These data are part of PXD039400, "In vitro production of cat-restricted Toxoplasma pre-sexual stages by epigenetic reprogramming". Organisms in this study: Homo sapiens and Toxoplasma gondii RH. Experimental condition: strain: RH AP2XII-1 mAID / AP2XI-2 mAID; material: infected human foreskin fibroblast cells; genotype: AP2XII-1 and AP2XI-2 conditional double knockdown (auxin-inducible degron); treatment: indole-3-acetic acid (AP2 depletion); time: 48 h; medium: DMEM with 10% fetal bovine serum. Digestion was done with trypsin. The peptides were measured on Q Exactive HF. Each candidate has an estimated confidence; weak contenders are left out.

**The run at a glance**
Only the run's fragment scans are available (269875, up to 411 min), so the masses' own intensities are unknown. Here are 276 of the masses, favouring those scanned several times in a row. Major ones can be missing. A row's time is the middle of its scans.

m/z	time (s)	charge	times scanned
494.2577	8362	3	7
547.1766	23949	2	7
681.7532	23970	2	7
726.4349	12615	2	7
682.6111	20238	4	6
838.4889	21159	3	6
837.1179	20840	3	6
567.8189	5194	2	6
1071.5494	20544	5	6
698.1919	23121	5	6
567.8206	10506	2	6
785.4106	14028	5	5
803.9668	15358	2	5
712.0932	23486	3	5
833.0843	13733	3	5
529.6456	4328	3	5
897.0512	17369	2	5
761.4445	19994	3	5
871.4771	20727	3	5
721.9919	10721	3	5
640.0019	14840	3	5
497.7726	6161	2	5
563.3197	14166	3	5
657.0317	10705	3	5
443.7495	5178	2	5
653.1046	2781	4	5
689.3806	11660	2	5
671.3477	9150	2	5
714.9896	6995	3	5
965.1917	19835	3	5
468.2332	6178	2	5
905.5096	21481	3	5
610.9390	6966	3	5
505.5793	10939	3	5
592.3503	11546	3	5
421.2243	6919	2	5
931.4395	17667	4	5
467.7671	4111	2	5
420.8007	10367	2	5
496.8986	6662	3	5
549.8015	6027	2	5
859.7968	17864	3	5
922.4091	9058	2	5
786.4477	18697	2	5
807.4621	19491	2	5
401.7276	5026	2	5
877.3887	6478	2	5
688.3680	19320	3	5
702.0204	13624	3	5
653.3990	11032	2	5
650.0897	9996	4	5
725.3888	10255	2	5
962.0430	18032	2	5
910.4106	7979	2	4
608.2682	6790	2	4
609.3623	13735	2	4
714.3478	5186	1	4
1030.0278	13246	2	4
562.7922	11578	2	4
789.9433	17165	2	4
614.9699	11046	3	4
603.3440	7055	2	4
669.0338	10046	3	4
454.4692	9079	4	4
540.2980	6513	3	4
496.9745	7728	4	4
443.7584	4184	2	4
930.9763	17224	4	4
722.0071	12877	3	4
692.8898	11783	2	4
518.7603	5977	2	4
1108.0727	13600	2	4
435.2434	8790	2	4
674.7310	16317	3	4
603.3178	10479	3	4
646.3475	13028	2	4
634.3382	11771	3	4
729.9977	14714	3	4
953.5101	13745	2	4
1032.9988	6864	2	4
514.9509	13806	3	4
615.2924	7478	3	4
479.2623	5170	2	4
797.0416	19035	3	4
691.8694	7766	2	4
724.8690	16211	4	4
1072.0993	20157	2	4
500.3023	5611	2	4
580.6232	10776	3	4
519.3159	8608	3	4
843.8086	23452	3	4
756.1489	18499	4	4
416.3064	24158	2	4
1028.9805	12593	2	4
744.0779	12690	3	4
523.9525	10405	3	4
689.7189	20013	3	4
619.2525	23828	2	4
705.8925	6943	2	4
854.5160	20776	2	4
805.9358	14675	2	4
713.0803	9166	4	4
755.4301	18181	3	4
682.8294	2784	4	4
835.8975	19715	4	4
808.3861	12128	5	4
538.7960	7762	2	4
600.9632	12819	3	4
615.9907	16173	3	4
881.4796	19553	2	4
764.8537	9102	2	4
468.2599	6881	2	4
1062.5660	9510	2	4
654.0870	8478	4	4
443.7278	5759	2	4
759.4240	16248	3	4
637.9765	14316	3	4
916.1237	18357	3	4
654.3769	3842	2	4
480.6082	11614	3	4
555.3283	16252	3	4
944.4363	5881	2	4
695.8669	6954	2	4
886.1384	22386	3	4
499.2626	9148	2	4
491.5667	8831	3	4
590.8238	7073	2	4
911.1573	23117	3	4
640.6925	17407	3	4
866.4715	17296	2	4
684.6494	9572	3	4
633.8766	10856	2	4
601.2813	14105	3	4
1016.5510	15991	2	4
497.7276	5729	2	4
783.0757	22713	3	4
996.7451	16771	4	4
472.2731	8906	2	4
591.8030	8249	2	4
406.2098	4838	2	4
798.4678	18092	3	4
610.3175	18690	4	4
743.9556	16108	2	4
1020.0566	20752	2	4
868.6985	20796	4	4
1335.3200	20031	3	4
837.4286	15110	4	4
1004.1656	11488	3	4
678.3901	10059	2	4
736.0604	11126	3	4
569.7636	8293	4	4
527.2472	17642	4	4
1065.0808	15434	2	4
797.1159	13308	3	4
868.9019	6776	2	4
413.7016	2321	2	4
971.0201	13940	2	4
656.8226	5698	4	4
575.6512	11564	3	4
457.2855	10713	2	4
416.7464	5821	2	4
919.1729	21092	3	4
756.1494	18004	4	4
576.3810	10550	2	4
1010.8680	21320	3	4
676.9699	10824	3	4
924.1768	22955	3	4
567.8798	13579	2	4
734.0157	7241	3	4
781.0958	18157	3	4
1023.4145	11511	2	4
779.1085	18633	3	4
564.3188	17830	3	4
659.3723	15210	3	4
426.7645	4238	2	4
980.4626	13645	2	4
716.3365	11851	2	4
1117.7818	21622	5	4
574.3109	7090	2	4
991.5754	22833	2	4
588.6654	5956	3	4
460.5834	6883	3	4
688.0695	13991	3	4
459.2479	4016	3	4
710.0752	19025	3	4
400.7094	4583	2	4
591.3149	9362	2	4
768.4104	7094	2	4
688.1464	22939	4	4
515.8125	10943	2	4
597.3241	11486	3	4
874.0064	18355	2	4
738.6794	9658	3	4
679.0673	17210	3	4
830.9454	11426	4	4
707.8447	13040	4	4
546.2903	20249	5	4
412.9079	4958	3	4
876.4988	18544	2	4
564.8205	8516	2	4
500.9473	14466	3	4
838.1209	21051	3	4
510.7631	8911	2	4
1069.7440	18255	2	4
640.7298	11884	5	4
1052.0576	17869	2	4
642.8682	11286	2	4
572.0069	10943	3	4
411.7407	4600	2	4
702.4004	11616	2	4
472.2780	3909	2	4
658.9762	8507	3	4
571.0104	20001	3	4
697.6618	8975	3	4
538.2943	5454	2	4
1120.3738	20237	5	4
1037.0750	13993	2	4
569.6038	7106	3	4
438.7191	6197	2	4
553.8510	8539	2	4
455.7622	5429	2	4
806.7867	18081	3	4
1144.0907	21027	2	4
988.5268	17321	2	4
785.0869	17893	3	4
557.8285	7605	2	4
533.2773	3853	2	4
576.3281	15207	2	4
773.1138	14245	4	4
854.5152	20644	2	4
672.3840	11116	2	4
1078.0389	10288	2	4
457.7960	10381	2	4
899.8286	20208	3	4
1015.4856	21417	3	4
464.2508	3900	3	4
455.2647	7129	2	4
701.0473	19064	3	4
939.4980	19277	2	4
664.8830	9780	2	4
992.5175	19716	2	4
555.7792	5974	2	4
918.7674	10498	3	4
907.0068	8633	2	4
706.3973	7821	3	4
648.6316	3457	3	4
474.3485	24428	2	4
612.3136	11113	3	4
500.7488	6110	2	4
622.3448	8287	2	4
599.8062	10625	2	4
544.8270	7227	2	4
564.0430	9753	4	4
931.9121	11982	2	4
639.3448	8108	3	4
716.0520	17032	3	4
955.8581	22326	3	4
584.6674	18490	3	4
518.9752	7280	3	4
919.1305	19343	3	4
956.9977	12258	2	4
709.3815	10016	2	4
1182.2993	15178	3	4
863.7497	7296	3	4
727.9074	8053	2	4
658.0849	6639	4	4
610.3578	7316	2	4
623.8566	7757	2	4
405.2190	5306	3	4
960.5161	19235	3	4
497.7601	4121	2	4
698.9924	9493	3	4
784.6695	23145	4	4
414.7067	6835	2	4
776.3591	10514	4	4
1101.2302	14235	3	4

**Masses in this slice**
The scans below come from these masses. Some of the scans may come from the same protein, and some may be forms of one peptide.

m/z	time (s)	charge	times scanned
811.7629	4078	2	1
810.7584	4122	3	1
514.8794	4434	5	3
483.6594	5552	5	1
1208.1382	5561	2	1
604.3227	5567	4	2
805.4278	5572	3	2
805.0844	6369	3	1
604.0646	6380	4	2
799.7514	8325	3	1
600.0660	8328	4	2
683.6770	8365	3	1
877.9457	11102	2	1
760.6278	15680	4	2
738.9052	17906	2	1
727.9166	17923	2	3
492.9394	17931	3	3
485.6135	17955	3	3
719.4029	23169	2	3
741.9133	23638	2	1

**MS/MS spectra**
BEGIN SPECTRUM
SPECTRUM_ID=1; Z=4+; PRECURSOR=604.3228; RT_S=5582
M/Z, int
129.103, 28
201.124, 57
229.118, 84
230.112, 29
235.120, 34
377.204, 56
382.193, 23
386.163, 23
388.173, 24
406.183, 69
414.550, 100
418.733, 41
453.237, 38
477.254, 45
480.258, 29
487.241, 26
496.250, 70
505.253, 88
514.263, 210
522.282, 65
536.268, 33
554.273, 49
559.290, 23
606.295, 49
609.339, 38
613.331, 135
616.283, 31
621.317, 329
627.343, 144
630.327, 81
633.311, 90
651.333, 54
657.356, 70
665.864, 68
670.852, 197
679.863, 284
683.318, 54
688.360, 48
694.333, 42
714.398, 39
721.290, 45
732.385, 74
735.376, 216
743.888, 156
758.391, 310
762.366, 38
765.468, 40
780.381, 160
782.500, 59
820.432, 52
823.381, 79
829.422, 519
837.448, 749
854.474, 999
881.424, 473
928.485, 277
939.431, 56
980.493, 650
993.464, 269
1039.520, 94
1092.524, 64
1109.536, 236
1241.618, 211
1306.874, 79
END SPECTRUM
Peptide candidates:
1) QLLLDRDPHGNVQVAMIHTEK	98%
Protein: Pyrophosphate--fructose 6-phosphate 1-phosphotransferase (BN1205_067980, B9Q857, Toxoplasma gondii)
Explained peaks:
y3: 377.204
y4: 514.263
y5: 627.343
y6: 758.391
y7: 829.422
y8: 928.485
y13 2+: 732.385
b7: 854.474
b11 2+: 630.327
b12 2+: 679.863
b13 2+: 743.888
y1-H2O: 129.103
y4-H2O: 496.250
y5-H2O: 609.339
y9-NH3: 1039.520
b7-NH3: 837.448
b7-H2O 2+: 418.733
b11-H2O 2+: 621.317
b12-H2O 2+: 670.852
b13-NH3 2+: 735.376
b15-NH3 2+: 820.432
int LD-CO: 201.124
int LD: 229.118
int PH: 235.120
int MIH: 382.193
int PHGN: 406.183
int PHGNV: 505.253
int PHGNVQ: 633.311

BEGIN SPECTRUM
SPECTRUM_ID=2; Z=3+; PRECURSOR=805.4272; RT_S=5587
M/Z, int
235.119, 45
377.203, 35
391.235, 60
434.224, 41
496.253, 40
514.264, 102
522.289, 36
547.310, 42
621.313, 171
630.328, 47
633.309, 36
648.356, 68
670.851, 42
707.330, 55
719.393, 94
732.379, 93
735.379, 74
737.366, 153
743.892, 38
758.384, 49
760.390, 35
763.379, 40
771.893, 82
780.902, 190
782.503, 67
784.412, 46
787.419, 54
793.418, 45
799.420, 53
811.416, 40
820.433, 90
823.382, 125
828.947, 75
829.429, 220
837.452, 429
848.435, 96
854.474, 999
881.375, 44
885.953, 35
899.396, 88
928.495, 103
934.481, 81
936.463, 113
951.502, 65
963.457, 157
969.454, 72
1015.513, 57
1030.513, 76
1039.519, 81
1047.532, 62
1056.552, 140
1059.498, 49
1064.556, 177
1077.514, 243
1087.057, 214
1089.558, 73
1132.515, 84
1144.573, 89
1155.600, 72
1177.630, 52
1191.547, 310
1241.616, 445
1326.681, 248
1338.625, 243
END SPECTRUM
The same neutral mass as scan 1, at another charge and at about the same time. The peaks in common include that scan's b11 2+, b13 2+, y3, y4, y6, y7, y8 and y13 2+.
Peptide candidates:
1) QLLLDRDPHGNVQVAMIHTEK	99%
Protein: Pyrophosphate--fructose 6-phosphate 1-phosphotransferase (BN1205_067980, B9Q857, Toxoplasma gondii)
Explained peaks:
y3: 377.203
y4: 514.264
y6: 758.384
y7: 829.429
y8: 928.495
y9: 1056.552
y10: 1155.600
y12: 1326.681
y13 2+: 732.379
y14 2+: 780.902
y18 2+: 1030.513
y19 2+: 1087.057
b7: 854.474
b11 2+: 630.328
b13 2+: 743.892
b14 2+: 793.418
b15 2+: 828.947
y4-H2O: 496.253
y7-H2O: 811.416
y9-NH3: 1039.519
y14-H2O 2+: 771.893
b7-NH3: 837.452
b11-H2O 2+: 621.313
b12-H2O 2+: 670.851
b13-NH3 2+: 735.379
b14-H2O 2+: 784.412
b15-NH3 2+: 820.433
b16-NH3 2+: 885.953
prec-H2O 3+: 799.420
int PH: 235.119
int PHGNVQ: 633.309
Apparently also in the isolation window: LGVFNNDEATLETGK [z=2] - y4 434.224, y5 547.310, y6 648.356, y7 719.393, y8 848.435, y9 963.457, y10 1077.514, y11 1191.547, y12 1338.625

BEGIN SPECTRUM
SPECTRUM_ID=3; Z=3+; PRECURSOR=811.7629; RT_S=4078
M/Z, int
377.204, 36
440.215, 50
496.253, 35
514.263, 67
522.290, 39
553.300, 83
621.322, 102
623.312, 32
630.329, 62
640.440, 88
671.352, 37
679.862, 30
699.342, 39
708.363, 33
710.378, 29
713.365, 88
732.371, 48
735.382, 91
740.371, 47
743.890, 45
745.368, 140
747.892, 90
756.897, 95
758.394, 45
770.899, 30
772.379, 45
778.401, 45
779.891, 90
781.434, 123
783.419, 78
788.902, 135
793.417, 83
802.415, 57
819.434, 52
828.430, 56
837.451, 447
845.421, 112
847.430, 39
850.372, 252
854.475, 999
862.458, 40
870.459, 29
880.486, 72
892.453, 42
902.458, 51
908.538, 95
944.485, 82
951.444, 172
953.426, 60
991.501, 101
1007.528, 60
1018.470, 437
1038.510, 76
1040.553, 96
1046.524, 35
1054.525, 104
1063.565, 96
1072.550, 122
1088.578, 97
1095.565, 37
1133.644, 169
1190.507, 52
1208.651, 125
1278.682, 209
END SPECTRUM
Peptide candidates:
1) QLLLDRDPHGNVQVAM(+15.99)IHTEK at M+3	99%
Protein: Pyrophosphate--fructose 6-phosphate 1-phosphotransferase (BN1205_067980, B9Q857, Toxoplasma gondii)
Explained peaks:
y3: 377.204
y4: 514.263
y7: 845.421
y8: 944.485
y9: 1072.550
y13 2+: 740.371
y14 2+: 788.902
y18 2+: 1038.510
b7: 854.475
b9: 1088.578
b11 2+: 630.329
b12 2+: 679.862
b13 2+: 743.890
b14 2+: 793.417
b16 2+: 902.458
y4-H2O: 496.253
y6-CH4SO: 710.378
y8-CH4SO: 880.486
y9-H2O: 1054.525
y12-CH4SO: 1278.682
y14-CH4SO 2+: 756.897
y14-H2O 2+: 779.891
b7-NH3: 837.451
b11-H2O 2+: 621.322
b12-NH3 2+: 671.352
b13-NH3 2+: 735.382

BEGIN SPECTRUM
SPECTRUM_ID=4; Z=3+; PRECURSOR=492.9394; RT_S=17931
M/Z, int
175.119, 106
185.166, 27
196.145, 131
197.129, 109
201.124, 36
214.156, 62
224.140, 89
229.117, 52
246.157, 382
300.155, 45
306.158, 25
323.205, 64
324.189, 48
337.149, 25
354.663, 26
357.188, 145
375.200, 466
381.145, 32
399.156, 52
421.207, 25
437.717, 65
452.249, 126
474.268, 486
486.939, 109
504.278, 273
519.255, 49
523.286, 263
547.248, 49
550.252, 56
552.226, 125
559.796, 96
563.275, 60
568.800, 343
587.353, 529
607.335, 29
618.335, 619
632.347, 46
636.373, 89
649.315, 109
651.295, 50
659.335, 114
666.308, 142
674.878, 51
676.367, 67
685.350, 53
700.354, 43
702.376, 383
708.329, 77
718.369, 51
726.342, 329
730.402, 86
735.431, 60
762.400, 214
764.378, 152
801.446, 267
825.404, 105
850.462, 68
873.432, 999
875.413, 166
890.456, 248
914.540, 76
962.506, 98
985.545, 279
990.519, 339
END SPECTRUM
Peptide candidates:
1) QLVEALVDLVEAR + a sodium ion in place of a proton (+21.982 Da) (site open)	90%
Protein: Pyrophosphate--fructose 6-phosphate 1-phosphotransferase (BN1205_067980, B9Q857, Toxoplasma gondii)
Explained peaks:
y1: 175.119
y2: 246.157
y3: 375.200
y4: 474.268
y5: 587.353
y6: 702.376
y7: 801.446
y8: 914.540
y10 2+: 568.800
y11 2+: 618.335
y12 2+: 674.878
b5: 563.275
b6: 676.367
b8: 890.456
y3-H2O: 357.188
y6-NH3: 685.350
y10-H2O 2+: 559.796
b2-H2O: 224.140
b3-H2O: 323.205
b3-NH3: 324.189
b6-NH3: 659.335
b8-NH3: 873.432
b9-H2O: 985.545
a2: 214.156
prec-H2O 3+: 486.939
int DL-CO: 201.124
int DL: 229.117
int VEA: 300.155

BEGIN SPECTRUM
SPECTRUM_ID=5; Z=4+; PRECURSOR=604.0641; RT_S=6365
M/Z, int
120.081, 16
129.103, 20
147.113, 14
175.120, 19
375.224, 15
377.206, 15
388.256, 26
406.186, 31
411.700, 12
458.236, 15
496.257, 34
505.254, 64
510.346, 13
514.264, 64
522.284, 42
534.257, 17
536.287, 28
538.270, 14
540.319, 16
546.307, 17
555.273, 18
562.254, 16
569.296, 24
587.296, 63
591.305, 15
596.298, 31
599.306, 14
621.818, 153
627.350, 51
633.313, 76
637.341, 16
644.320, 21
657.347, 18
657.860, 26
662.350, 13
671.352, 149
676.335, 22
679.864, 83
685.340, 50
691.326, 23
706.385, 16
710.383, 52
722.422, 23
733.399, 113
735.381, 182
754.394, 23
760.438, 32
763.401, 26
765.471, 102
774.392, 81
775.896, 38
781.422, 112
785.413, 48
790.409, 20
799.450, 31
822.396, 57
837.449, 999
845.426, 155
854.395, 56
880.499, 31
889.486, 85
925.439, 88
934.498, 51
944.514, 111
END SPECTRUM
Relative to scan 1, the neutral mass is about 1.03 Da lighter. Recurring here: that scan's y3, y4 and y5.
Peptide candidates:
1) (-17.03)-QLLLDRDPHGNVQVAM(+15.99)IHTEK	99%
Protein: Pyrophosphate--fructose 6-phosphate 1-phosphotransferase (BN1205_067980, B9Q857, Toxoplasma gondii)
Explained peaks:
y1: 147.113
y3: 377.206
y4: 514.264
y5: 627.350
y6: 774.392
y7: 845.426
b6: 722.422
b7: 837.449
b8: 934.498
b9 2+: 536.287
b11 2+: 621.818
b12 2+: 671.352
b13 2+: 735.381
y1-H2O: 129.103
y4-H2O: 496.257
y6-CH4SO: 710.383
y7-CH4SO: 781.422
b12-H2O 2+: 662.350
int PHGN: 406.186
int PHGNV: 505.254
int PHGNVQ: 633.313

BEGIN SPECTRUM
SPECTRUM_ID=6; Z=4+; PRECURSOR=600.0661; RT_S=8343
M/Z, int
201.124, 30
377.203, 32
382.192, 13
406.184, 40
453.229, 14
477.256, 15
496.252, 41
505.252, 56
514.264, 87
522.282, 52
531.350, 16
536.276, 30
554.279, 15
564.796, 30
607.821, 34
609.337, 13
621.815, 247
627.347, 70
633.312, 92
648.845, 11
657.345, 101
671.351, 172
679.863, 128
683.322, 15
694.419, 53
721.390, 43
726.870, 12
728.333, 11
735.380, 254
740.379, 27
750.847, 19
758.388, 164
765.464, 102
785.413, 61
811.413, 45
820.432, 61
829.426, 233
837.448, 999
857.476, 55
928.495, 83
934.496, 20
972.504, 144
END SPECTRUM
Compared with scan 5, the neutral mass is about 15.99 Da lighter. The peaks in common include scan 5's b7, b8, b11 2+, b12 2+, b13 2+, y3, y4 and y5. Moved by the same mass: scan 5's y6 to 758.388, y7 to 829.426.
Peptide candidates:
1) (-17.03)-QLLLDRDPHGNVQVAMIHTEK	99%
Protein: Pyrophosphate--fructose 6-phosphate 1-phosphotransferase (BN1205_067980, B9Q857, Toxoplasma gondii)
Explained peaks:
y3: 377.203
y4: 514.264
y5: 627.347
y6: 758.388
y7: 829.426
y8: 928.495
b7: 837.448
b8: 934.496
b10 2+: 564.796
b11 2+: 621.815
b12 2+: 671.351
b13 2+: 735.380
b15 2+: 820.432
y4-H2O: 496.252
y5-H2O: 609.337
y6-H2O: 740.379
y7-H2O: 811.413
b13-NH3 2+: 726.870
int MIH: 382.192
int PHGN: 406.184
int AMIH: 453.229
int PHGNV: 505.252
int PHGNVQ: 633.312

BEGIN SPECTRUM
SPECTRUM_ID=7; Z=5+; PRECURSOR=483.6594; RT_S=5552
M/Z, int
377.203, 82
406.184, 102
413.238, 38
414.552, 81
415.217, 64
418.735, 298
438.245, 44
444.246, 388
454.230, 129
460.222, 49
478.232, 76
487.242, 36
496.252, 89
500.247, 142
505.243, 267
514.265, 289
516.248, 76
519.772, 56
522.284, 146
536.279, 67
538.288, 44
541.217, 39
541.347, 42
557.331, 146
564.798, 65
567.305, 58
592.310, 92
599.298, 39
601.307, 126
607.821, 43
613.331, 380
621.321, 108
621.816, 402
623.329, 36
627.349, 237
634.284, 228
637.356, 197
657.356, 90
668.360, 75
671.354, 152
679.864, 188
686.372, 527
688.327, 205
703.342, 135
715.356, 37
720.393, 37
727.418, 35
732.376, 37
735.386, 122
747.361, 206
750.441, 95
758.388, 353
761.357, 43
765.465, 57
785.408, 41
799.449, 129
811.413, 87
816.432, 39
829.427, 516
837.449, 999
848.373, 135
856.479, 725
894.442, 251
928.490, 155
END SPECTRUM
The same neutral mass as scan 2, in a different charge state. Recurring here: scan 2's y3, y4, y6, y7, y8 and y13 2+.
Peptide candidates:
1) QLLLDRDPHGNVQVAMIHTEK	90%
Protein: Pyrophosphate--fructose 6-phosphate 1-phosphotransferase (BN1205_067980, B9Q857, Toxoplasma gondii)
Explained peaks:
y3: 377.203
y4: 514.265
y5: 627.349
y6: 758.388
y7: 829.427
y7 2+: 415.217
y8: 928.490
y13 2+: 732.376
b12 2+: 679.864
y4-H2O: 496.252
y7-H2O: 811.413
y9-H2O 2+: 519.772
b7-NH3: 837.449
b7-H2O 2+: 418.735
b9-NH3 2+: 536.279
b10-NH3 2+: 564.798
b11-H2O 2+: 621.321
b11-NH3 2+: 621.816
b12-NH3 2+: 671.354
b13-NH3 2+: 735.386
int PHGN: 406.184
int LDRD: 500.247

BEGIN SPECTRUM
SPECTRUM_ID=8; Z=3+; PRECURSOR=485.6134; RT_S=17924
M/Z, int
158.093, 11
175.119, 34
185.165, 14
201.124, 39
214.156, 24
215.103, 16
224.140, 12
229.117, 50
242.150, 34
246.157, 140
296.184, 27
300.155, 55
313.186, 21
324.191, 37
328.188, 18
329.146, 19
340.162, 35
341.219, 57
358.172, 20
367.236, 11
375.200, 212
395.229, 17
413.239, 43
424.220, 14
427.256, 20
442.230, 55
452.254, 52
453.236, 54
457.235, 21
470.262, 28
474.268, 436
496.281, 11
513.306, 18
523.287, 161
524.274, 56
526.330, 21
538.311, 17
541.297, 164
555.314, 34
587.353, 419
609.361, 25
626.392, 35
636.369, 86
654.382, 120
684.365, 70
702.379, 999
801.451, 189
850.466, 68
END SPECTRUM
Compared with scan 4, this peptide measures about 21.98 Da lighter. Recurring here: that scan's y1, y2, y3, y4, y5, y6 and y7. Shifted by that mass: that scan's b5 to 541.297, b6 to 654.382.
Peptide candidates:
1) QLVEALVDLVEAR	99%
Protein: Pyrophosphate--fructose 6-phosphate 1-phosphotransferase (BN1205_067980, B9Q857, Toxoplasma gondii)
Explained peaks:
y1: 175.119
y2: 246.157
y3: 375.200
y4: 474.268
y5: 587.353
y6: 702.379
y7: 801.451
b2: 242.150
b3: 341.219
b4: 470.262
b5: 541.297
b6: 654.382
y1-NH3: 158.093
y3-NH3: 358.172
y6-H2O: 684.365
b2-H2O: 224.140
b3-NH3: 324.191
b4-H2O: 452.254
b4-NH3: 453.236
b5-H2O: 523.287
b5-NH3: 524.274
b6-H2O: 636.369
b8-H2O: 850.466
a2: 214.156
a5: 513.306
a6: 626.392
int VE-CO: 201.124
int VD: 215.103
int VE: 229.117
int VEA: 300.155
int LVD: 328.188
int LVEA: 413.239
int VDLV: 427.256

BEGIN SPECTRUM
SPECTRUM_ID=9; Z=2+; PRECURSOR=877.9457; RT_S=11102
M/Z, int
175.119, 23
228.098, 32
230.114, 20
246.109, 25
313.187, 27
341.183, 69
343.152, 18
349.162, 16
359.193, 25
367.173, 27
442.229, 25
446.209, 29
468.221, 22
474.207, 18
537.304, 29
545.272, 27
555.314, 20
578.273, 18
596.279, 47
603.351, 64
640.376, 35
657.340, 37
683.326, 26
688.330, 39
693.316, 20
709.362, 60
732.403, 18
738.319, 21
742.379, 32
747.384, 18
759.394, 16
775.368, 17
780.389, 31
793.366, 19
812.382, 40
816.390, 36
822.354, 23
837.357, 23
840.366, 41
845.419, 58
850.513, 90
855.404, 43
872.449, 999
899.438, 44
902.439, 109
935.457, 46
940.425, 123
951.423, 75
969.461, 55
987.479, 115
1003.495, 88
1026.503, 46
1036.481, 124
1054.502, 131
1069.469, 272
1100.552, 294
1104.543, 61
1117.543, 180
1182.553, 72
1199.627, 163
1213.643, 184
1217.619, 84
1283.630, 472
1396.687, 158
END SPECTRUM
Peptide candidates:
1) SASLITLEC(+57.02)ALQTHPN	99%
Protein: Pyrophosphate--fructose 6-phosphate 1-phosphotransferase (BN1205_067980, B9Q857, Toxoplasma gondii)
Explained peaks:
y2: 230.114
y3: 367.173
y4: 468.221
y5: 596.279
y6: 709.362
y8: 940.425
y9: 1069.469
y10: 1182.553
y12: 1396.687
b3: 246.109
b4: 359.193
y3-H2O: 349.162
y5-H2O: 578.273
b3-H2O: 228.098
b4-H2O: 341.183
b6-H2O: 555.314
int ALQ: 313.187

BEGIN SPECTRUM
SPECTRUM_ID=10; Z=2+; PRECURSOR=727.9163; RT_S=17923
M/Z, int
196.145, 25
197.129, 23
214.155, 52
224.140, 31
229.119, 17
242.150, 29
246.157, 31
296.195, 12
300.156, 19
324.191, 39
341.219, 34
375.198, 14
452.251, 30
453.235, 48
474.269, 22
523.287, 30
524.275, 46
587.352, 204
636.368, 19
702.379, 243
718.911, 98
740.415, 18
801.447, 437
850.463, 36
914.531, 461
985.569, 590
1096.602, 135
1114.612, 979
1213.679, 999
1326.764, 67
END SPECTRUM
Same neutral mass as scan 8, at another charge and at about the same time. The peaks in common include scan 8's b2, b3, y2, y3, y4, y5, y6 and y7.
Peptide candidates:
1) QLVEALVDLVEAR	99%
Protein: Pyrophosphate--fructose 6-phosphate 1-phosphotransferase (BN1205_067980, B9Q857, Toxoplasma gondii)
Explained peaks:
y2: 246.157
y3: 375.198
y4: 474.269
y5: 587.352
y6: 702.379
y7: 801.447
y8: 914.531
y9: 985.569
y10: 1114.612
y11: 1213.679
y12: 1326.764
b2: 242.150
b3: 341.219
y10-H2O: 1096.602
b2-H2O: 224.140
b3-NH3: 324.191
b4-H2O: 452.251
b4-NH3: 453.235
b5-H2O: 523.287
b5-NH3: 524.275
b6-H2O: 636.368
b8-H2O: 850.463
a2: 214.155
prec-H2O 2+: 718.911
int VE: 229.119
int VEA: 300.156

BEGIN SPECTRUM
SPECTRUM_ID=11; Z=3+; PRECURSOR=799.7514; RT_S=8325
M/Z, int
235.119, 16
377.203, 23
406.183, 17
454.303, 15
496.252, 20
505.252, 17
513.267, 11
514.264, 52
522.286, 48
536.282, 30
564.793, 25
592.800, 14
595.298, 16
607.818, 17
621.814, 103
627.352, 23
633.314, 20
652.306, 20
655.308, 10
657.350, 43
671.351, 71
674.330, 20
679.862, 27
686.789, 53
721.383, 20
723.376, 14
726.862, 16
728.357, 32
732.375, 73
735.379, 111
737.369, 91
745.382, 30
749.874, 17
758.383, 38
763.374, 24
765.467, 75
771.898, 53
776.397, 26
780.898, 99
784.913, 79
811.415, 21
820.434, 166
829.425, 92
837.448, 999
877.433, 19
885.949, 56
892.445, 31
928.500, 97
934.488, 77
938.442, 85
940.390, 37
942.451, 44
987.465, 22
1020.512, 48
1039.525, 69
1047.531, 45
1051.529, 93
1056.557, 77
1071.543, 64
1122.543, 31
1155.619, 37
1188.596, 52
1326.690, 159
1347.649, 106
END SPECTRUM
The same neutral mass as scan 6, at another charge and at about the same time. The peaks in common include that scan's b13 2+, b15 2+, y3, y4, y5, y6, y7 and y8.
Peptide candidates:
1) (-17.03)-QLLLDRDPHGNVQVAMIHTEK	99%
Protein: Pyrophosphate--fructose 6-phosphate 1-phosphotransferase (BN1205_067980, B9Q857, Toxoplasma gondii)
Explained peaks:
y3: 377.203
y4: 514.264
y5: 627.352
y6: 758.383
y7: 829.425
y8: 928.500
y9: 1056.557
y10: 1155.619
y12: 1326.690
y13 2+: 732.375
y14 2+: 780.898
b7: 837.448
b8: 934.488
b9 2+: 536.282
b10 2+: 564.793
b11 2+: 621.814
b12 2+: 671.351
b13 2+: 735.379
b14 2+: 784.913
b15 2+: 820.434
b16 2+: 885.949
y4-H2O: 496.252
y7-H2O: 811.415
y9-NH3: 1039.525
y13-H2O 2+: 723.376
y14-H2O 2+: 771.898
b13-NH3 2+: 726.862
b14-NH3 2+: 776.397
b16-NH3 2+: 877.433
int PH: 235.119
int PHGN: 406.183
int PHGNV: 505.252
int PHGNVQ: 633.314

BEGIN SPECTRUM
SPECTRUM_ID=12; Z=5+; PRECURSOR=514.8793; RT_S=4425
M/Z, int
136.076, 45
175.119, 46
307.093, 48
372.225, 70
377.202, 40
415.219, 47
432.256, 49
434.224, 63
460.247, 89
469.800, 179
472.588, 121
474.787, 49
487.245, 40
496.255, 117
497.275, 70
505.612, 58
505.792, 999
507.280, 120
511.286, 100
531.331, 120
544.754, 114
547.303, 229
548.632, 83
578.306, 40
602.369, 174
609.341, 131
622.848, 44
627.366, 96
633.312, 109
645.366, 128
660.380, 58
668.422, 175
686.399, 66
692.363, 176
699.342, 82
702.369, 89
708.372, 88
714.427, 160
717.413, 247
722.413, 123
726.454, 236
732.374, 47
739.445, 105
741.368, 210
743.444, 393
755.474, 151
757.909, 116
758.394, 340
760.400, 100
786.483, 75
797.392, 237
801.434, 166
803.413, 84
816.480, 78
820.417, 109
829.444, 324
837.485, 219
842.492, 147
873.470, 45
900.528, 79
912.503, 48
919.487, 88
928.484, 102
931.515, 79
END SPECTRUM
Against scan 1, this peptide measures about 156.10 Da heavier. Shared peaks include that scan's y3, y6, y8 and y13 2+. Moved by the same mass, divided by the ion's charge: that scan's b11 2+ to 708.372 (b12 2+ here), b12 2+ to 757.909 (b13 2+ here).
Peptide candidates:
1) RQLLLDRDPHGNVQVAMIHTEK	90%
Protein: Pyrophosphate--fructose 6-phosphate 1-phosphotransferase (BN1205_067980, B9Q857, Toxoplasma gondii)
Explained peaks:
y3: 377.202
y6: 758.394
y7 2+: 415.219
y8: 928.484
y10 2+: 578.306
y13 2+: 732.374
b6: 739.445
b8 2+: 505.792
b10 2+: 622.848
b12 2+: 708.372
b12 3+: 472.588
b13 2+: 757.909
b13 3+: 505.612
y4-H2O: 496.255
y5-H2O: 609.341
y6-NH3: 741.368
b6-NH3: 722.413
b8-NH3 2+: 497.275
prec-H2O 5+: 511.286
int PHGNVQ: 633.312

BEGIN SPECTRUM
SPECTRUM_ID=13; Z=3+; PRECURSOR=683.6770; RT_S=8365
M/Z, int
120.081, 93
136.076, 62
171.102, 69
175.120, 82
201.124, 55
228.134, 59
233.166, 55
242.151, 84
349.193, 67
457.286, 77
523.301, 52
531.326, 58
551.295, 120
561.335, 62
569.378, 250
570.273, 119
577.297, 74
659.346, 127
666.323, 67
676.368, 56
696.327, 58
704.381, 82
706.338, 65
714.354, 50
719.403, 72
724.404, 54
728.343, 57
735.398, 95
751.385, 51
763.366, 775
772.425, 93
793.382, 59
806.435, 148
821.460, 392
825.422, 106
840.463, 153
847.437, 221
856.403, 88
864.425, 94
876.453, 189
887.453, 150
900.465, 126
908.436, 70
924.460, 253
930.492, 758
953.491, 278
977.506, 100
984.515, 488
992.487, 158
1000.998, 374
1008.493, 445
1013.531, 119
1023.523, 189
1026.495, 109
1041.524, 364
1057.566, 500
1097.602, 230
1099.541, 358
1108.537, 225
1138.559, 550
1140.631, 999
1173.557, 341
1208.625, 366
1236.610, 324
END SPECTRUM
Peptide candidates:
1) ALQTHPNYTFIGEEVMAK	90%
Protein: Pyrophosphate--fructose 6-phosphate 1-phosphotransferase (BN1205_067980, B9Q857, Toxoplasma gondii)
Explained peaks:
y3: 349.193
y5: 577.297
y6: 706.338
y7: 763.366
y8: 876.453
y9: 1023.523
b5: 551.295
b9: 1026.495
b10: 1173.557
y2-NH3: 201.124
b8-NH3: 908.436
b9-H2O: 1008.493
b13-NH3 2+: 728.343
a5: 523.301
immonium F: 120.081
immonium Y: 136.076

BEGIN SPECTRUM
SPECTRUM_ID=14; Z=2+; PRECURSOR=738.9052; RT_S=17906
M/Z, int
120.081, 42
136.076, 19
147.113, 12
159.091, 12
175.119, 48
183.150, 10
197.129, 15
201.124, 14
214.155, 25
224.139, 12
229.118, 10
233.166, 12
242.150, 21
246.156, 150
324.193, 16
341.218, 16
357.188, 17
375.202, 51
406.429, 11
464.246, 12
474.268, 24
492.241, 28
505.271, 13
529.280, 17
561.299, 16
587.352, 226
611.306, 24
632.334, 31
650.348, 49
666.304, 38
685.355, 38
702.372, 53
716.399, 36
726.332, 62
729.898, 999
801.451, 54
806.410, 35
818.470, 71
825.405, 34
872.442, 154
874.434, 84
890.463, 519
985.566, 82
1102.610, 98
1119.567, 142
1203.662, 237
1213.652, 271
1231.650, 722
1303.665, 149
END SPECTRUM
Same neutral mass as scan 4, in a different charge state and at about the same time. The peaks in common include that scan's b8, y1, y2, y3, y4, y5, y6 and y7.
Peptide candidates:
1) QLVEALVDLVEAR with a sodium ion in place of a proton (+21.982 Da) (unlocalised)	90%
Protein: Pyrophosphate--fructose 6-phosphate 1-phosphotransferase (BN1205_067980, B9Q857, Toxoplasma gondii)
Explained peaks:
y1: 175.119
y2: 246.156
y3: 375.202
y4: 474.268
y5: 587.352
y6: 702.372
y7: 801.451
y9: 985.566
b2: 242.150
b3: 341.218
b4: 492.241
b8: 890.463
b10: 1102.610
b11: 1231.650
y3-H2O: 357.188
y6-NH3: 685.355
y10-NH3: 1119.567
b2-H2O: 224.139
b3-NH3: 324.193
b8-H2O: 872.442
b11-H2O: 1213.652
a2: 214.155
a4: 464.246
a11: 1203.662
prec-H2O 2+: 729.898
int DL-CO: 201.124
int DL: 229.118

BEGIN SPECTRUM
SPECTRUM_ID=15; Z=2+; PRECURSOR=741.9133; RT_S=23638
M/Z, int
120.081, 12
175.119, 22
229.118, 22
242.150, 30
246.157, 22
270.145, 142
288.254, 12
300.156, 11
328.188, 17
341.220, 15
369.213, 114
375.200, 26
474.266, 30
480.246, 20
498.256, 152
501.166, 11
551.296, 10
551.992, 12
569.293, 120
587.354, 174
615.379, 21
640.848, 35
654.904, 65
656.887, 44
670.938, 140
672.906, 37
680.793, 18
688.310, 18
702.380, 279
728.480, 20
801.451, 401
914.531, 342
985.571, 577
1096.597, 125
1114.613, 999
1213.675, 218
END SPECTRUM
Compared with scan 8, this peptide measures about 27.99 Da heavier. The peaks in common include scan 8's y1, y2, y3, y4, y5, y6 and y7. Moved by the same mass: scan 8's b2 to 270.145, b3 to 369.213, b4 to 498.256, b5 to 569.293.
Peptide candidates:
1) (+27.99)-QLVEALVDLVEAR	90%
Protein: Pyrophosphate--fructose 6-phosphate 1-phosphotransferase (BN1205_067980, B9Q857, Toxoplasma gondii)
Explained peaks:
y1: 175.119
y2: 246.157
y3: 375.200
y4: 474.266
y5: 587.354
y6: 702.380
y7: 801.451
y8: 914.531
y9: 985.571
y10: 1114.613
y11: 1213.675
b2: 270.145
b3: 369.213
b4: 498.256
b5: 569.293
y10-H2O: 1096.597
b4-H2O: 480.246
a2: 242.150
a3: 341.220
int VE: 229.118
int VEA: 300.156
int LVD: 328.188

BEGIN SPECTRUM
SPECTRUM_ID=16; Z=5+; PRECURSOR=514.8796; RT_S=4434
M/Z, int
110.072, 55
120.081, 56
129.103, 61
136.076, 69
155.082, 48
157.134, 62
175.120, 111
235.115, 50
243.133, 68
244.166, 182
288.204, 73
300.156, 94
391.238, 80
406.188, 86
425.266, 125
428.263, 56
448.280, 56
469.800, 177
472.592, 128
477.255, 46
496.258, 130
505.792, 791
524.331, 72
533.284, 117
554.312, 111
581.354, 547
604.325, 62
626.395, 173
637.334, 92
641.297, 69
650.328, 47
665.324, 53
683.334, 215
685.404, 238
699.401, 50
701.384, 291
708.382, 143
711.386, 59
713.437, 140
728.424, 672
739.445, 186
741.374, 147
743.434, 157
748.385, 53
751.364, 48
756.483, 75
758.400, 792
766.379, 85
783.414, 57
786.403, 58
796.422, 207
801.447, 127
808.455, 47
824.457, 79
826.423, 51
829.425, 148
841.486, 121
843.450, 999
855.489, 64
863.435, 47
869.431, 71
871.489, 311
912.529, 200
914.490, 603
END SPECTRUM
The same precursor as scan 12 and at about the same time. Recurring here: that scan's b6, b8 2+, b12 2+, b12 3+ and y6.
Peptide candidates:
1) RQLLLDRDPHGNVQVAMIHTEK	90%
Protein: Pyrophosphate--fructose 6-phosphate 1-phosphotransferase (BN1205_067980, B9Q857, Toxoplasma gondii)
Explained peaks:
y6: 758.400
y7: 829.425
b6: 739.445
b7 2+: 448.280
b8 2+: 505.792
b9 2+: 554.312
b12 2+: 708.382
b12 3+: 472.592
b15 2+: 871.489
y1-H2O: 129.103
y4-H2O: 496.258
y6-NH3: 741.374
int PHGN: 406.188
immonium H: 110.072

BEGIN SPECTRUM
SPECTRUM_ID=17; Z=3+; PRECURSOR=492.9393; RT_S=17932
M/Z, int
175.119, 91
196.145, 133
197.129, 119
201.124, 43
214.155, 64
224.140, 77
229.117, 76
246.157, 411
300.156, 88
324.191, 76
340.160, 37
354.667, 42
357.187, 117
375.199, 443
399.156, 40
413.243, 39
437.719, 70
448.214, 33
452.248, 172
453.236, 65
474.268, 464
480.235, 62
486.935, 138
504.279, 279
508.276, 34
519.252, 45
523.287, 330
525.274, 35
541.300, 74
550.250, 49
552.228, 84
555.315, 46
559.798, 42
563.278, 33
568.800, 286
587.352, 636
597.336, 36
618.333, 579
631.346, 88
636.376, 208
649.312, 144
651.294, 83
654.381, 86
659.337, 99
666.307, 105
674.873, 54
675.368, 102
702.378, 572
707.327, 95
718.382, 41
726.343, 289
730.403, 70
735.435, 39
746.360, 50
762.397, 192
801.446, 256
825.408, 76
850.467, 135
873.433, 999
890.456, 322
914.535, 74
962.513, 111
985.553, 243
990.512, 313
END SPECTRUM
Same neutral mass as scan 14, in a different charge state and at about the same time. Shared peaks include that scan's y1, y2, y3, y4, y5, y6, y7 and y9.
Peptide candidates:
1) QLVEALVDLVEAR with a sodium ion in place of a proton (+21.982 Da) (unlocalised)	90%
Protein: Pyrophosphate--fructose 6-phosphate 1-phosphotransferase (BN1205_067980, B9Q857, Toxoplasma gondii)
Explained peaks:
y1: 175.119
y2: 246.157
y3: 375.199
y4: 474.268
y5: 587.352
y6: 702.378
y7: 801.446
y8: 914.535
y9: 985.553
y10 2+: 568.800
y11 2+: 618.333
y12 2+: 674.873
b5: 563.278
b8: 890.456
y3-H2O: 357.187
y10-H2O 2+: 559.798
b2-H2O: 224.140
b3-NH3: 324.191
b6-NH3: 659.337
b8-NH3: 873.433
a2: 214.155
prec-H2O 3+: 486.935
int DL-CO: 201.124
int DL: 229.117
int VEA: 300.156

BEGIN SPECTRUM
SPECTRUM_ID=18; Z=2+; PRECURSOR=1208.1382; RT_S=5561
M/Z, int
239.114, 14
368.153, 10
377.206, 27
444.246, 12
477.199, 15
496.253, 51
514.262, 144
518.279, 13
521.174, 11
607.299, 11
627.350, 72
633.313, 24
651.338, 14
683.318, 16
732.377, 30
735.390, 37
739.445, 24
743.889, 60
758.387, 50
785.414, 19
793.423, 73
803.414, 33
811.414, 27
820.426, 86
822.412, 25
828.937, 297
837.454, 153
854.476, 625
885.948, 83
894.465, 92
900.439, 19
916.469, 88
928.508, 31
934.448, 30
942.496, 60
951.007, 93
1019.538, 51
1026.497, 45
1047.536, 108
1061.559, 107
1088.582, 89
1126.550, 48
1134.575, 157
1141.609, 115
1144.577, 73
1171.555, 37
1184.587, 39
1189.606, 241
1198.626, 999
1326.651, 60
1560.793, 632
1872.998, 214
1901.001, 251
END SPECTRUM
Peptide candidates:
1) QLLLDRDPHGNVQVAMIHTEK at M+1	99%
Protein: Pyrophosphate--fructose 6-phosphate 1-phosphotransferase (BN1205_067980, B9Q857, Toxoplasma gondii)
Explained peaks:
y3: 377.206
y4: 514.262
y5: 627.350
y6: 758.387
y8: 928.508
y13 2+: 732.377
y14: 1560.793
y16 2+: 916.469
b6: 739.445
b7: 854.476
b9: 1088.582
b13 2+: 743.889
b14 2+: 793.423
b15 2+: 828.937
b16 2+: 894.465
b17: 1901.001
b17 2+: 951.007
b18 2+: 1019.538
b20 2+: 1134.575
y4-H2O: 496.253
y7-H2O: 811.414
b7-NH3: 837.454
b13-NH3 2+: 735.390
b15-NH3 2+: 820.426
b16-NH3 2+: 885.948
b17-NH3 2+: 942.496
b19-NH3 2+: 1061.559
prec-H2O 2+: 1198.626
int HT: 239.114
int HTE: 368.153
int PHGNVQ: 633.313

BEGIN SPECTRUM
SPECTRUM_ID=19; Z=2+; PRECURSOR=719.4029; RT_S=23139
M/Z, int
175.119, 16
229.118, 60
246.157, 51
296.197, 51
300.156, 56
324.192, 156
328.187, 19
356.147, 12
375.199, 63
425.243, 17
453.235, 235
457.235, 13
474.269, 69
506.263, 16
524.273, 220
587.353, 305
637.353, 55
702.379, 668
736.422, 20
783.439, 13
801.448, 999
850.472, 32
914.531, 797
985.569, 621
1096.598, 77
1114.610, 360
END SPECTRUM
Compared with scan 10, the neutral mass is about 17.03 Da lighter. The peaks in common include scan 10's y3, y4, y5, y6, y7, y8, y9 and y10. Moved by the same mass: scan 10's b3 to 324.192.
Peptide candidates:
1) (-17.03)-QLVEALVDLVEAR	99%
Protein: Pyrophosphate--fructose 6-phosphate 1-phosphotransferase (BN1205_067980, B9Q857, Toxoplasma gondii)
Explained peaks:
y1: 175.119
y2: 246.157
y3: 375.199
y4: 474.269
y5: 587.353
y6: 702.379
y7: 801.448
y8: 914.531
y9: 985.569
y10: 1114.610
b3: 324.192
b4: 453.235
b5: 524.273
b6: 637.353
b7: 736.422
y7-H2O: 783.439
y10-H2O: 1096.598
b5-H2O: 506.263
a3: 296.197
a4: 425.243
int VE: 229.118
int VEA: 300.156
int LVD: 328.187

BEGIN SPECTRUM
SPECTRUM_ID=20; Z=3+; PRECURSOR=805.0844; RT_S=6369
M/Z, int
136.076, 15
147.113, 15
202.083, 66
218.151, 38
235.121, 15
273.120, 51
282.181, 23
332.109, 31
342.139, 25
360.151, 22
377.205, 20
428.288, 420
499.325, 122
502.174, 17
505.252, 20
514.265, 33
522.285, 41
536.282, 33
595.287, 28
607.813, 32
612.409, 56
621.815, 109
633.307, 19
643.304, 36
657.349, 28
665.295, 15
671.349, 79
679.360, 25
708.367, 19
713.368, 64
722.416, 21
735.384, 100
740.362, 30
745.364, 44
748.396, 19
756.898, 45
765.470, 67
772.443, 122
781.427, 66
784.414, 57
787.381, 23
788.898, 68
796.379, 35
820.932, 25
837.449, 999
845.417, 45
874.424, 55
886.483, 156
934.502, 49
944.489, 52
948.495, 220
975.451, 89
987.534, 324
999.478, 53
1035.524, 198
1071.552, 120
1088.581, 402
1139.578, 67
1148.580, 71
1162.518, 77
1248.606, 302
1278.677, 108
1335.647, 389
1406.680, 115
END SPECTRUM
The same neutral mass as scan 5, at another charge and at about the same time. Shared peaks include scan 5's b9 2+, b11 2+, b12 2+, b13 2+, y1, y3, y4 and y7.
Peptide candidates:
1) (-17.03)-QLLLDRDPHGNVQVAM(+15.99)IHTEK	99%
Protein: Pyrophosphate--fructose 6-phosphate 1-phosphotransferase (BN1205_067980, B9Q857, Toxoplasma gondii)
Explained peaks:
y1: 147.113
y3: 377.205
y4: 514.265
y7: 845.417
y8: 944.489
y13 2+: 740.362
y14 2+: 788.898
b6: 722.416
b7: 837.449
b8: 934.502
b9: 1071.552
b9 2+: 536.282
b11 2+: 621.815
b12 2+: 671.349
b13 2+: 735.384
y12-CH4SO: 1278.677
y14-CH4SO 2+: 756.898
int PHGNV: 505.252
int PHGNVQ: 633.307

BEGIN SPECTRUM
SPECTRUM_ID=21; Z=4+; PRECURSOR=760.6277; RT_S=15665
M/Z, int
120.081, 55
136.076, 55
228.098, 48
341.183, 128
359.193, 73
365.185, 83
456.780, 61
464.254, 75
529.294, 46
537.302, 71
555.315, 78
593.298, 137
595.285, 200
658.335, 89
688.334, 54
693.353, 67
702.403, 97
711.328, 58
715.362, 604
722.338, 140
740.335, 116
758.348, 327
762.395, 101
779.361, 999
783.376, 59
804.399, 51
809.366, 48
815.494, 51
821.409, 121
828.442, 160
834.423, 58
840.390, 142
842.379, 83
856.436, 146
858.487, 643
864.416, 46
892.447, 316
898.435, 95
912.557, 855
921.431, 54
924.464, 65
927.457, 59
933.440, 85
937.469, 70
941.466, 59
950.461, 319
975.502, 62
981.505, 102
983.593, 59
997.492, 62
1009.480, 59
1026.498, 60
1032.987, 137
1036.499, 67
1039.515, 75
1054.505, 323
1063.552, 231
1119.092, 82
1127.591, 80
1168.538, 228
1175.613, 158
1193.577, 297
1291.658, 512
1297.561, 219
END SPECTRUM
Peptide candidates:
1) SASLITLEC(+57.02)ALQTHPNYTFIGEEVM(+15.99)AK	90%
Protein: Pyrophosphate--fructose 6-phosphate 1-phosphotransferase (BN1205_067980, B9Q857, Toxoplasma gondii)
Explained peaks:
y3: 365.185
y4: 464.254
y5: 593.298
y6: 722.338
y7: 779.361
y8: 892.447
y9: 1039.515
y17 2+: 997.492
b4: 359.193
b17 2+: 950.461
y7-CH4SO: 715.362
y8-CH4SO: 828.442
y20-H2O 2+: 1168.538
b3-H2O: 228.098
b4-H2O: 341.183
b6-H2O: 555.315
b17-H2O 2+: 941.466
immonium F: 120.081
immonium Y: 136.076

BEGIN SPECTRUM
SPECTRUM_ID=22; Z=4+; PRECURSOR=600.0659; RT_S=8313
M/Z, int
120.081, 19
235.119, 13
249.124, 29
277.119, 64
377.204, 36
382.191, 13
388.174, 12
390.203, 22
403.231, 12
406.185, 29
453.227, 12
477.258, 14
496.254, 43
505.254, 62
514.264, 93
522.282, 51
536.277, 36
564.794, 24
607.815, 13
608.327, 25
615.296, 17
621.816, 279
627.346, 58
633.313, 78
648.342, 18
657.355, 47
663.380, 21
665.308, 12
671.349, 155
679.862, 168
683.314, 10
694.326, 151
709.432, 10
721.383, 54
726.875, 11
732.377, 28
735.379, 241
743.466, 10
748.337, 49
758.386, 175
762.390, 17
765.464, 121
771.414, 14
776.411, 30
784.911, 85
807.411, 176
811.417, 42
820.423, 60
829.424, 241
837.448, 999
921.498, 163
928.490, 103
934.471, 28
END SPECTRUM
Same precursor as scan 6. Recurring here: that scan's b12 2+, b13 2+, y3, y4, y5, y6, y7 and y8.
Peptide candidates:
1) (-17.03)-QLLLDRDPHGNVQVAMIHTEK	99%
Protein: Pyrophosphate--fructose 6-phosphate 1-phosphotransferase (BN1205_067980, B9Q857, Toxoplasma gondii)
Explained peaks:
y3: 377.204
y4: 514.264
y5: 627.346
y6: 758.386
y7: 829.424
y8: 928.490
y13 2+: 732.377
b7: 837.448
b10 2+: 564.794
b11 2+: 621.816
b12 2+: 671.349
b13 2+: 735.379
b14 2+: 784.911
y4-H2O: 496.254
y4-NH3 2+: 249.124
y7-H2O: 811.417
int PH: 235.119
int MIH: 382.191
int PHGN: 406.185
int AMIH: 453.227
int PHGNV: 505.254
int PHGNVQ: 633.313

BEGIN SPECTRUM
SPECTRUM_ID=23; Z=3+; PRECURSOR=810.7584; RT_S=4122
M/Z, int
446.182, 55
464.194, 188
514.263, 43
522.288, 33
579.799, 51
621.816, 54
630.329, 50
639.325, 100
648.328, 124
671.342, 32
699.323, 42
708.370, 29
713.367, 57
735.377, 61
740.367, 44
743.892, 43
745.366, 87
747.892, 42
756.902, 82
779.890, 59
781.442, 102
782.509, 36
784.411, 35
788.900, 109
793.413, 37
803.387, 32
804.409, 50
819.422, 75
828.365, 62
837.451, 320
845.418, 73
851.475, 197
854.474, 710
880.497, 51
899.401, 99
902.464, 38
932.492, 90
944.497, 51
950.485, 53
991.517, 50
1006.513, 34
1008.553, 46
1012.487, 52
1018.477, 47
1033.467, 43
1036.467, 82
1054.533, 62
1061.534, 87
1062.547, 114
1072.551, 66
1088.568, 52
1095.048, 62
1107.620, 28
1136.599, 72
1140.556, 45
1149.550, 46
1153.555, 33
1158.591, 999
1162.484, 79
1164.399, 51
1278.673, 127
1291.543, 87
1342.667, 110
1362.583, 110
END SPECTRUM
Compared with scan 1, this peptide measures about 15.99 Da heavier. The peaks in common include scan 1's b7, b11 2+, b13 2+ and y4. Shifted by that mass, divided by the ion's charge: scan 1's y7 to 845.418, y8 to 944.497, y13 2+ to 740.367.
Peptide candidates:
1) QLLLDRDPHGNVQVAM(+15.99)IHTEK	99%
Protein: Pyrophosphate--fructose 6-phosphate 1-phosphotransferase (BN1205_067980, B9Q857, Toxoplasma gondii)
Explained peaks:
y4: 514.263
y7: 845.418
y8: 944.497
y9: 1072.551
y12: 1342.667
y13 2+: 740.367
y14 2+: 788.900
y19 2+: 1095.048
b7: 854.474
b9: 1088.568
b11 2+: 630.329
b13 2+: 743.892
b14 2+: 793.413
b16 2+: 902.464
y9-CH4SO: 1008.553
y9-H2O: 1054.533
y10-CH4SO: 1107.620
y12-CH4SO: 1278.673
y13-CH4SO 2+: 708.370
y14-CH4SO 2+: 756.902
y14-H2O 2+: 779.890
b7-NH3: 837.451
b11-NH3 2+: 621.816
b12-NH3 2+: 671.342
b13-NH3 2+: 735.377
b14-H2O 2+: 784.411
b17-NH3 2+: 950.485
Apparently also in the isolation window: YYHPELTEEEALK [z=2] - b3 464.194, y8 932.492, b8 1033.467, y9 1061.534, y10 1158.591, b10 1291.543, b11 1362.583

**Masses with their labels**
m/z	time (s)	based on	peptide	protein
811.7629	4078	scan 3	QLLLDRDPHGNVQVAM(+15.99)IHTEK at M+3	Pyrophosphate--fructose 6-phosphate 1-phosphotransferase (B9Q857)
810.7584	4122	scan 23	QLLLDRDPHGNVQVAM(+15.99)IHTEK	Pyrophosphate--fructose 6-phosphate 1-phosphotransferase (B9Q857)
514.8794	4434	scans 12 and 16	RQLLLDRDPHGNVQVAMIHTEK	Pyrophosphate--fructose 6-phosphate 1-phosphotransferase (B9Q857)
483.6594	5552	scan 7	QLLLDRDPHGNVQVAMIHTEK	Pyrophosphate--fructose 6-phosphate 1-phosphotransferase (B9Q857)
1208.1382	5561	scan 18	QLLLDRDPHGNVQVAMIHTEK at M+1	Pyrophosphate--fructose 6-phosphate 1-phosphotransferase (B9Q857)
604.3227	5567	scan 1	QLLLDRDPHGNVQVAMIHTEK	Pyrophosphate--fructose 6-phosphate 1-phosphotransferase (B9Q857)
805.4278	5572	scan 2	QLLLDRDPHGNVQVAMIHTEK	Pyrophosphate--fructose 6-phosphate 1-phosphotransferase (B9Q857)
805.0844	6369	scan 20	(-17.03)-QLLLDRDPHGNVQVAM(+15.99)IHTEK	Pyrophosphate--fructose 6-phosphate 1-phosphotransferase (B9Q857)
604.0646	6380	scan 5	(-17.03)-QLLLDRDPHGNVQVAM(+15.99)IHTEK	Pyrophosphate--fructose 6-phosphate 1-phosphotransferase (B9Q857)
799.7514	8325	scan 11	(-17.03)-QLLLDRDPHGNVQVAMIHTEK	Pyrophosphate--fructose 6-phosphate 1-phosphotransferase (B9Q857)
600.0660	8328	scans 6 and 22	(-17.03)-QLLLDRDPHGNVQVAMIHTEK	Pyrophosphate--fructose 6-phosphate 1-phosphotransferase (B9Q857)
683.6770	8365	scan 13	ALQTHPNYTFIGEEVMAK	Pyrophosphate--fructose 6-phosphate 1-phosphotransferase (B9Q857)
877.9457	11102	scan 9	SASLITLEC(+57.02)ALQTHPN	Pyrophosphate--fructose 6-phosphate 1-phosphotransferase (B9Q857)
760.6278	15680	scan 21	SASLITLEC(+57.02)ALQTHPNYTFIGEEVM(+15.99)AK	Pyrophosphate--fructose 6-phosphate 1-phosphotransferase (B9Q857)
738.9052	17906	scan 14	QLVEALVDLVEAR and a sodium ion in place of a proton (+21.982 Da), position not fixed by the fragments	Pyrophosphate--fructose 6-phosphate 1-phosphotransferase (B9Q857)
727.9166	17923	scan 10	QLVEALVDLVEAR	Pyrophosphate--fructose 6-phosphate 1-phosphotransferase (B9Q857)
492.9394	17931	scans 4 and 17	QLVEALVDLVEAR, carrying a sodium ion in place of a proton (+21.982 Da) at an undetermined site	Pyrophosphate--fructose 6-phosphate 1-phosphotransferase (B9Q857)
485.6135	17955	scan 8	QLVEALVDLVEAR	Pyrophosphate--fructose 6-phosphate 1-phosphotransferase (B9Q857)
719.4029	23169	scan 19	(-17.03)-QLVEALVDLVEAR	Pyrophosphate--fructose 6-phosphate 1-phosphotransferase (B9Q857)
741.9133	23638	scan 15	(+27.99)-QLVEALVDLVEAR	Pyrophosphate--fructose 6-phosphate 1-phosphotransferase (B9Q857)

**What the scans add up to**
- Scans 1, 2, 3, 4, 5, 6, 7, 8, 9, 10, 11, 12, 13, 14, 15, 16, 17, 18, 19, 20, 21, 22 and 23: 6 peptides of Pyrophosphate--fructose 6-phosphate 1-phosphotransferase (BN1205_067980, B9Q857, Toxoplasma gondii). These scans cover residues 312-338, 344-356 and 417-438 of its 1225 residues.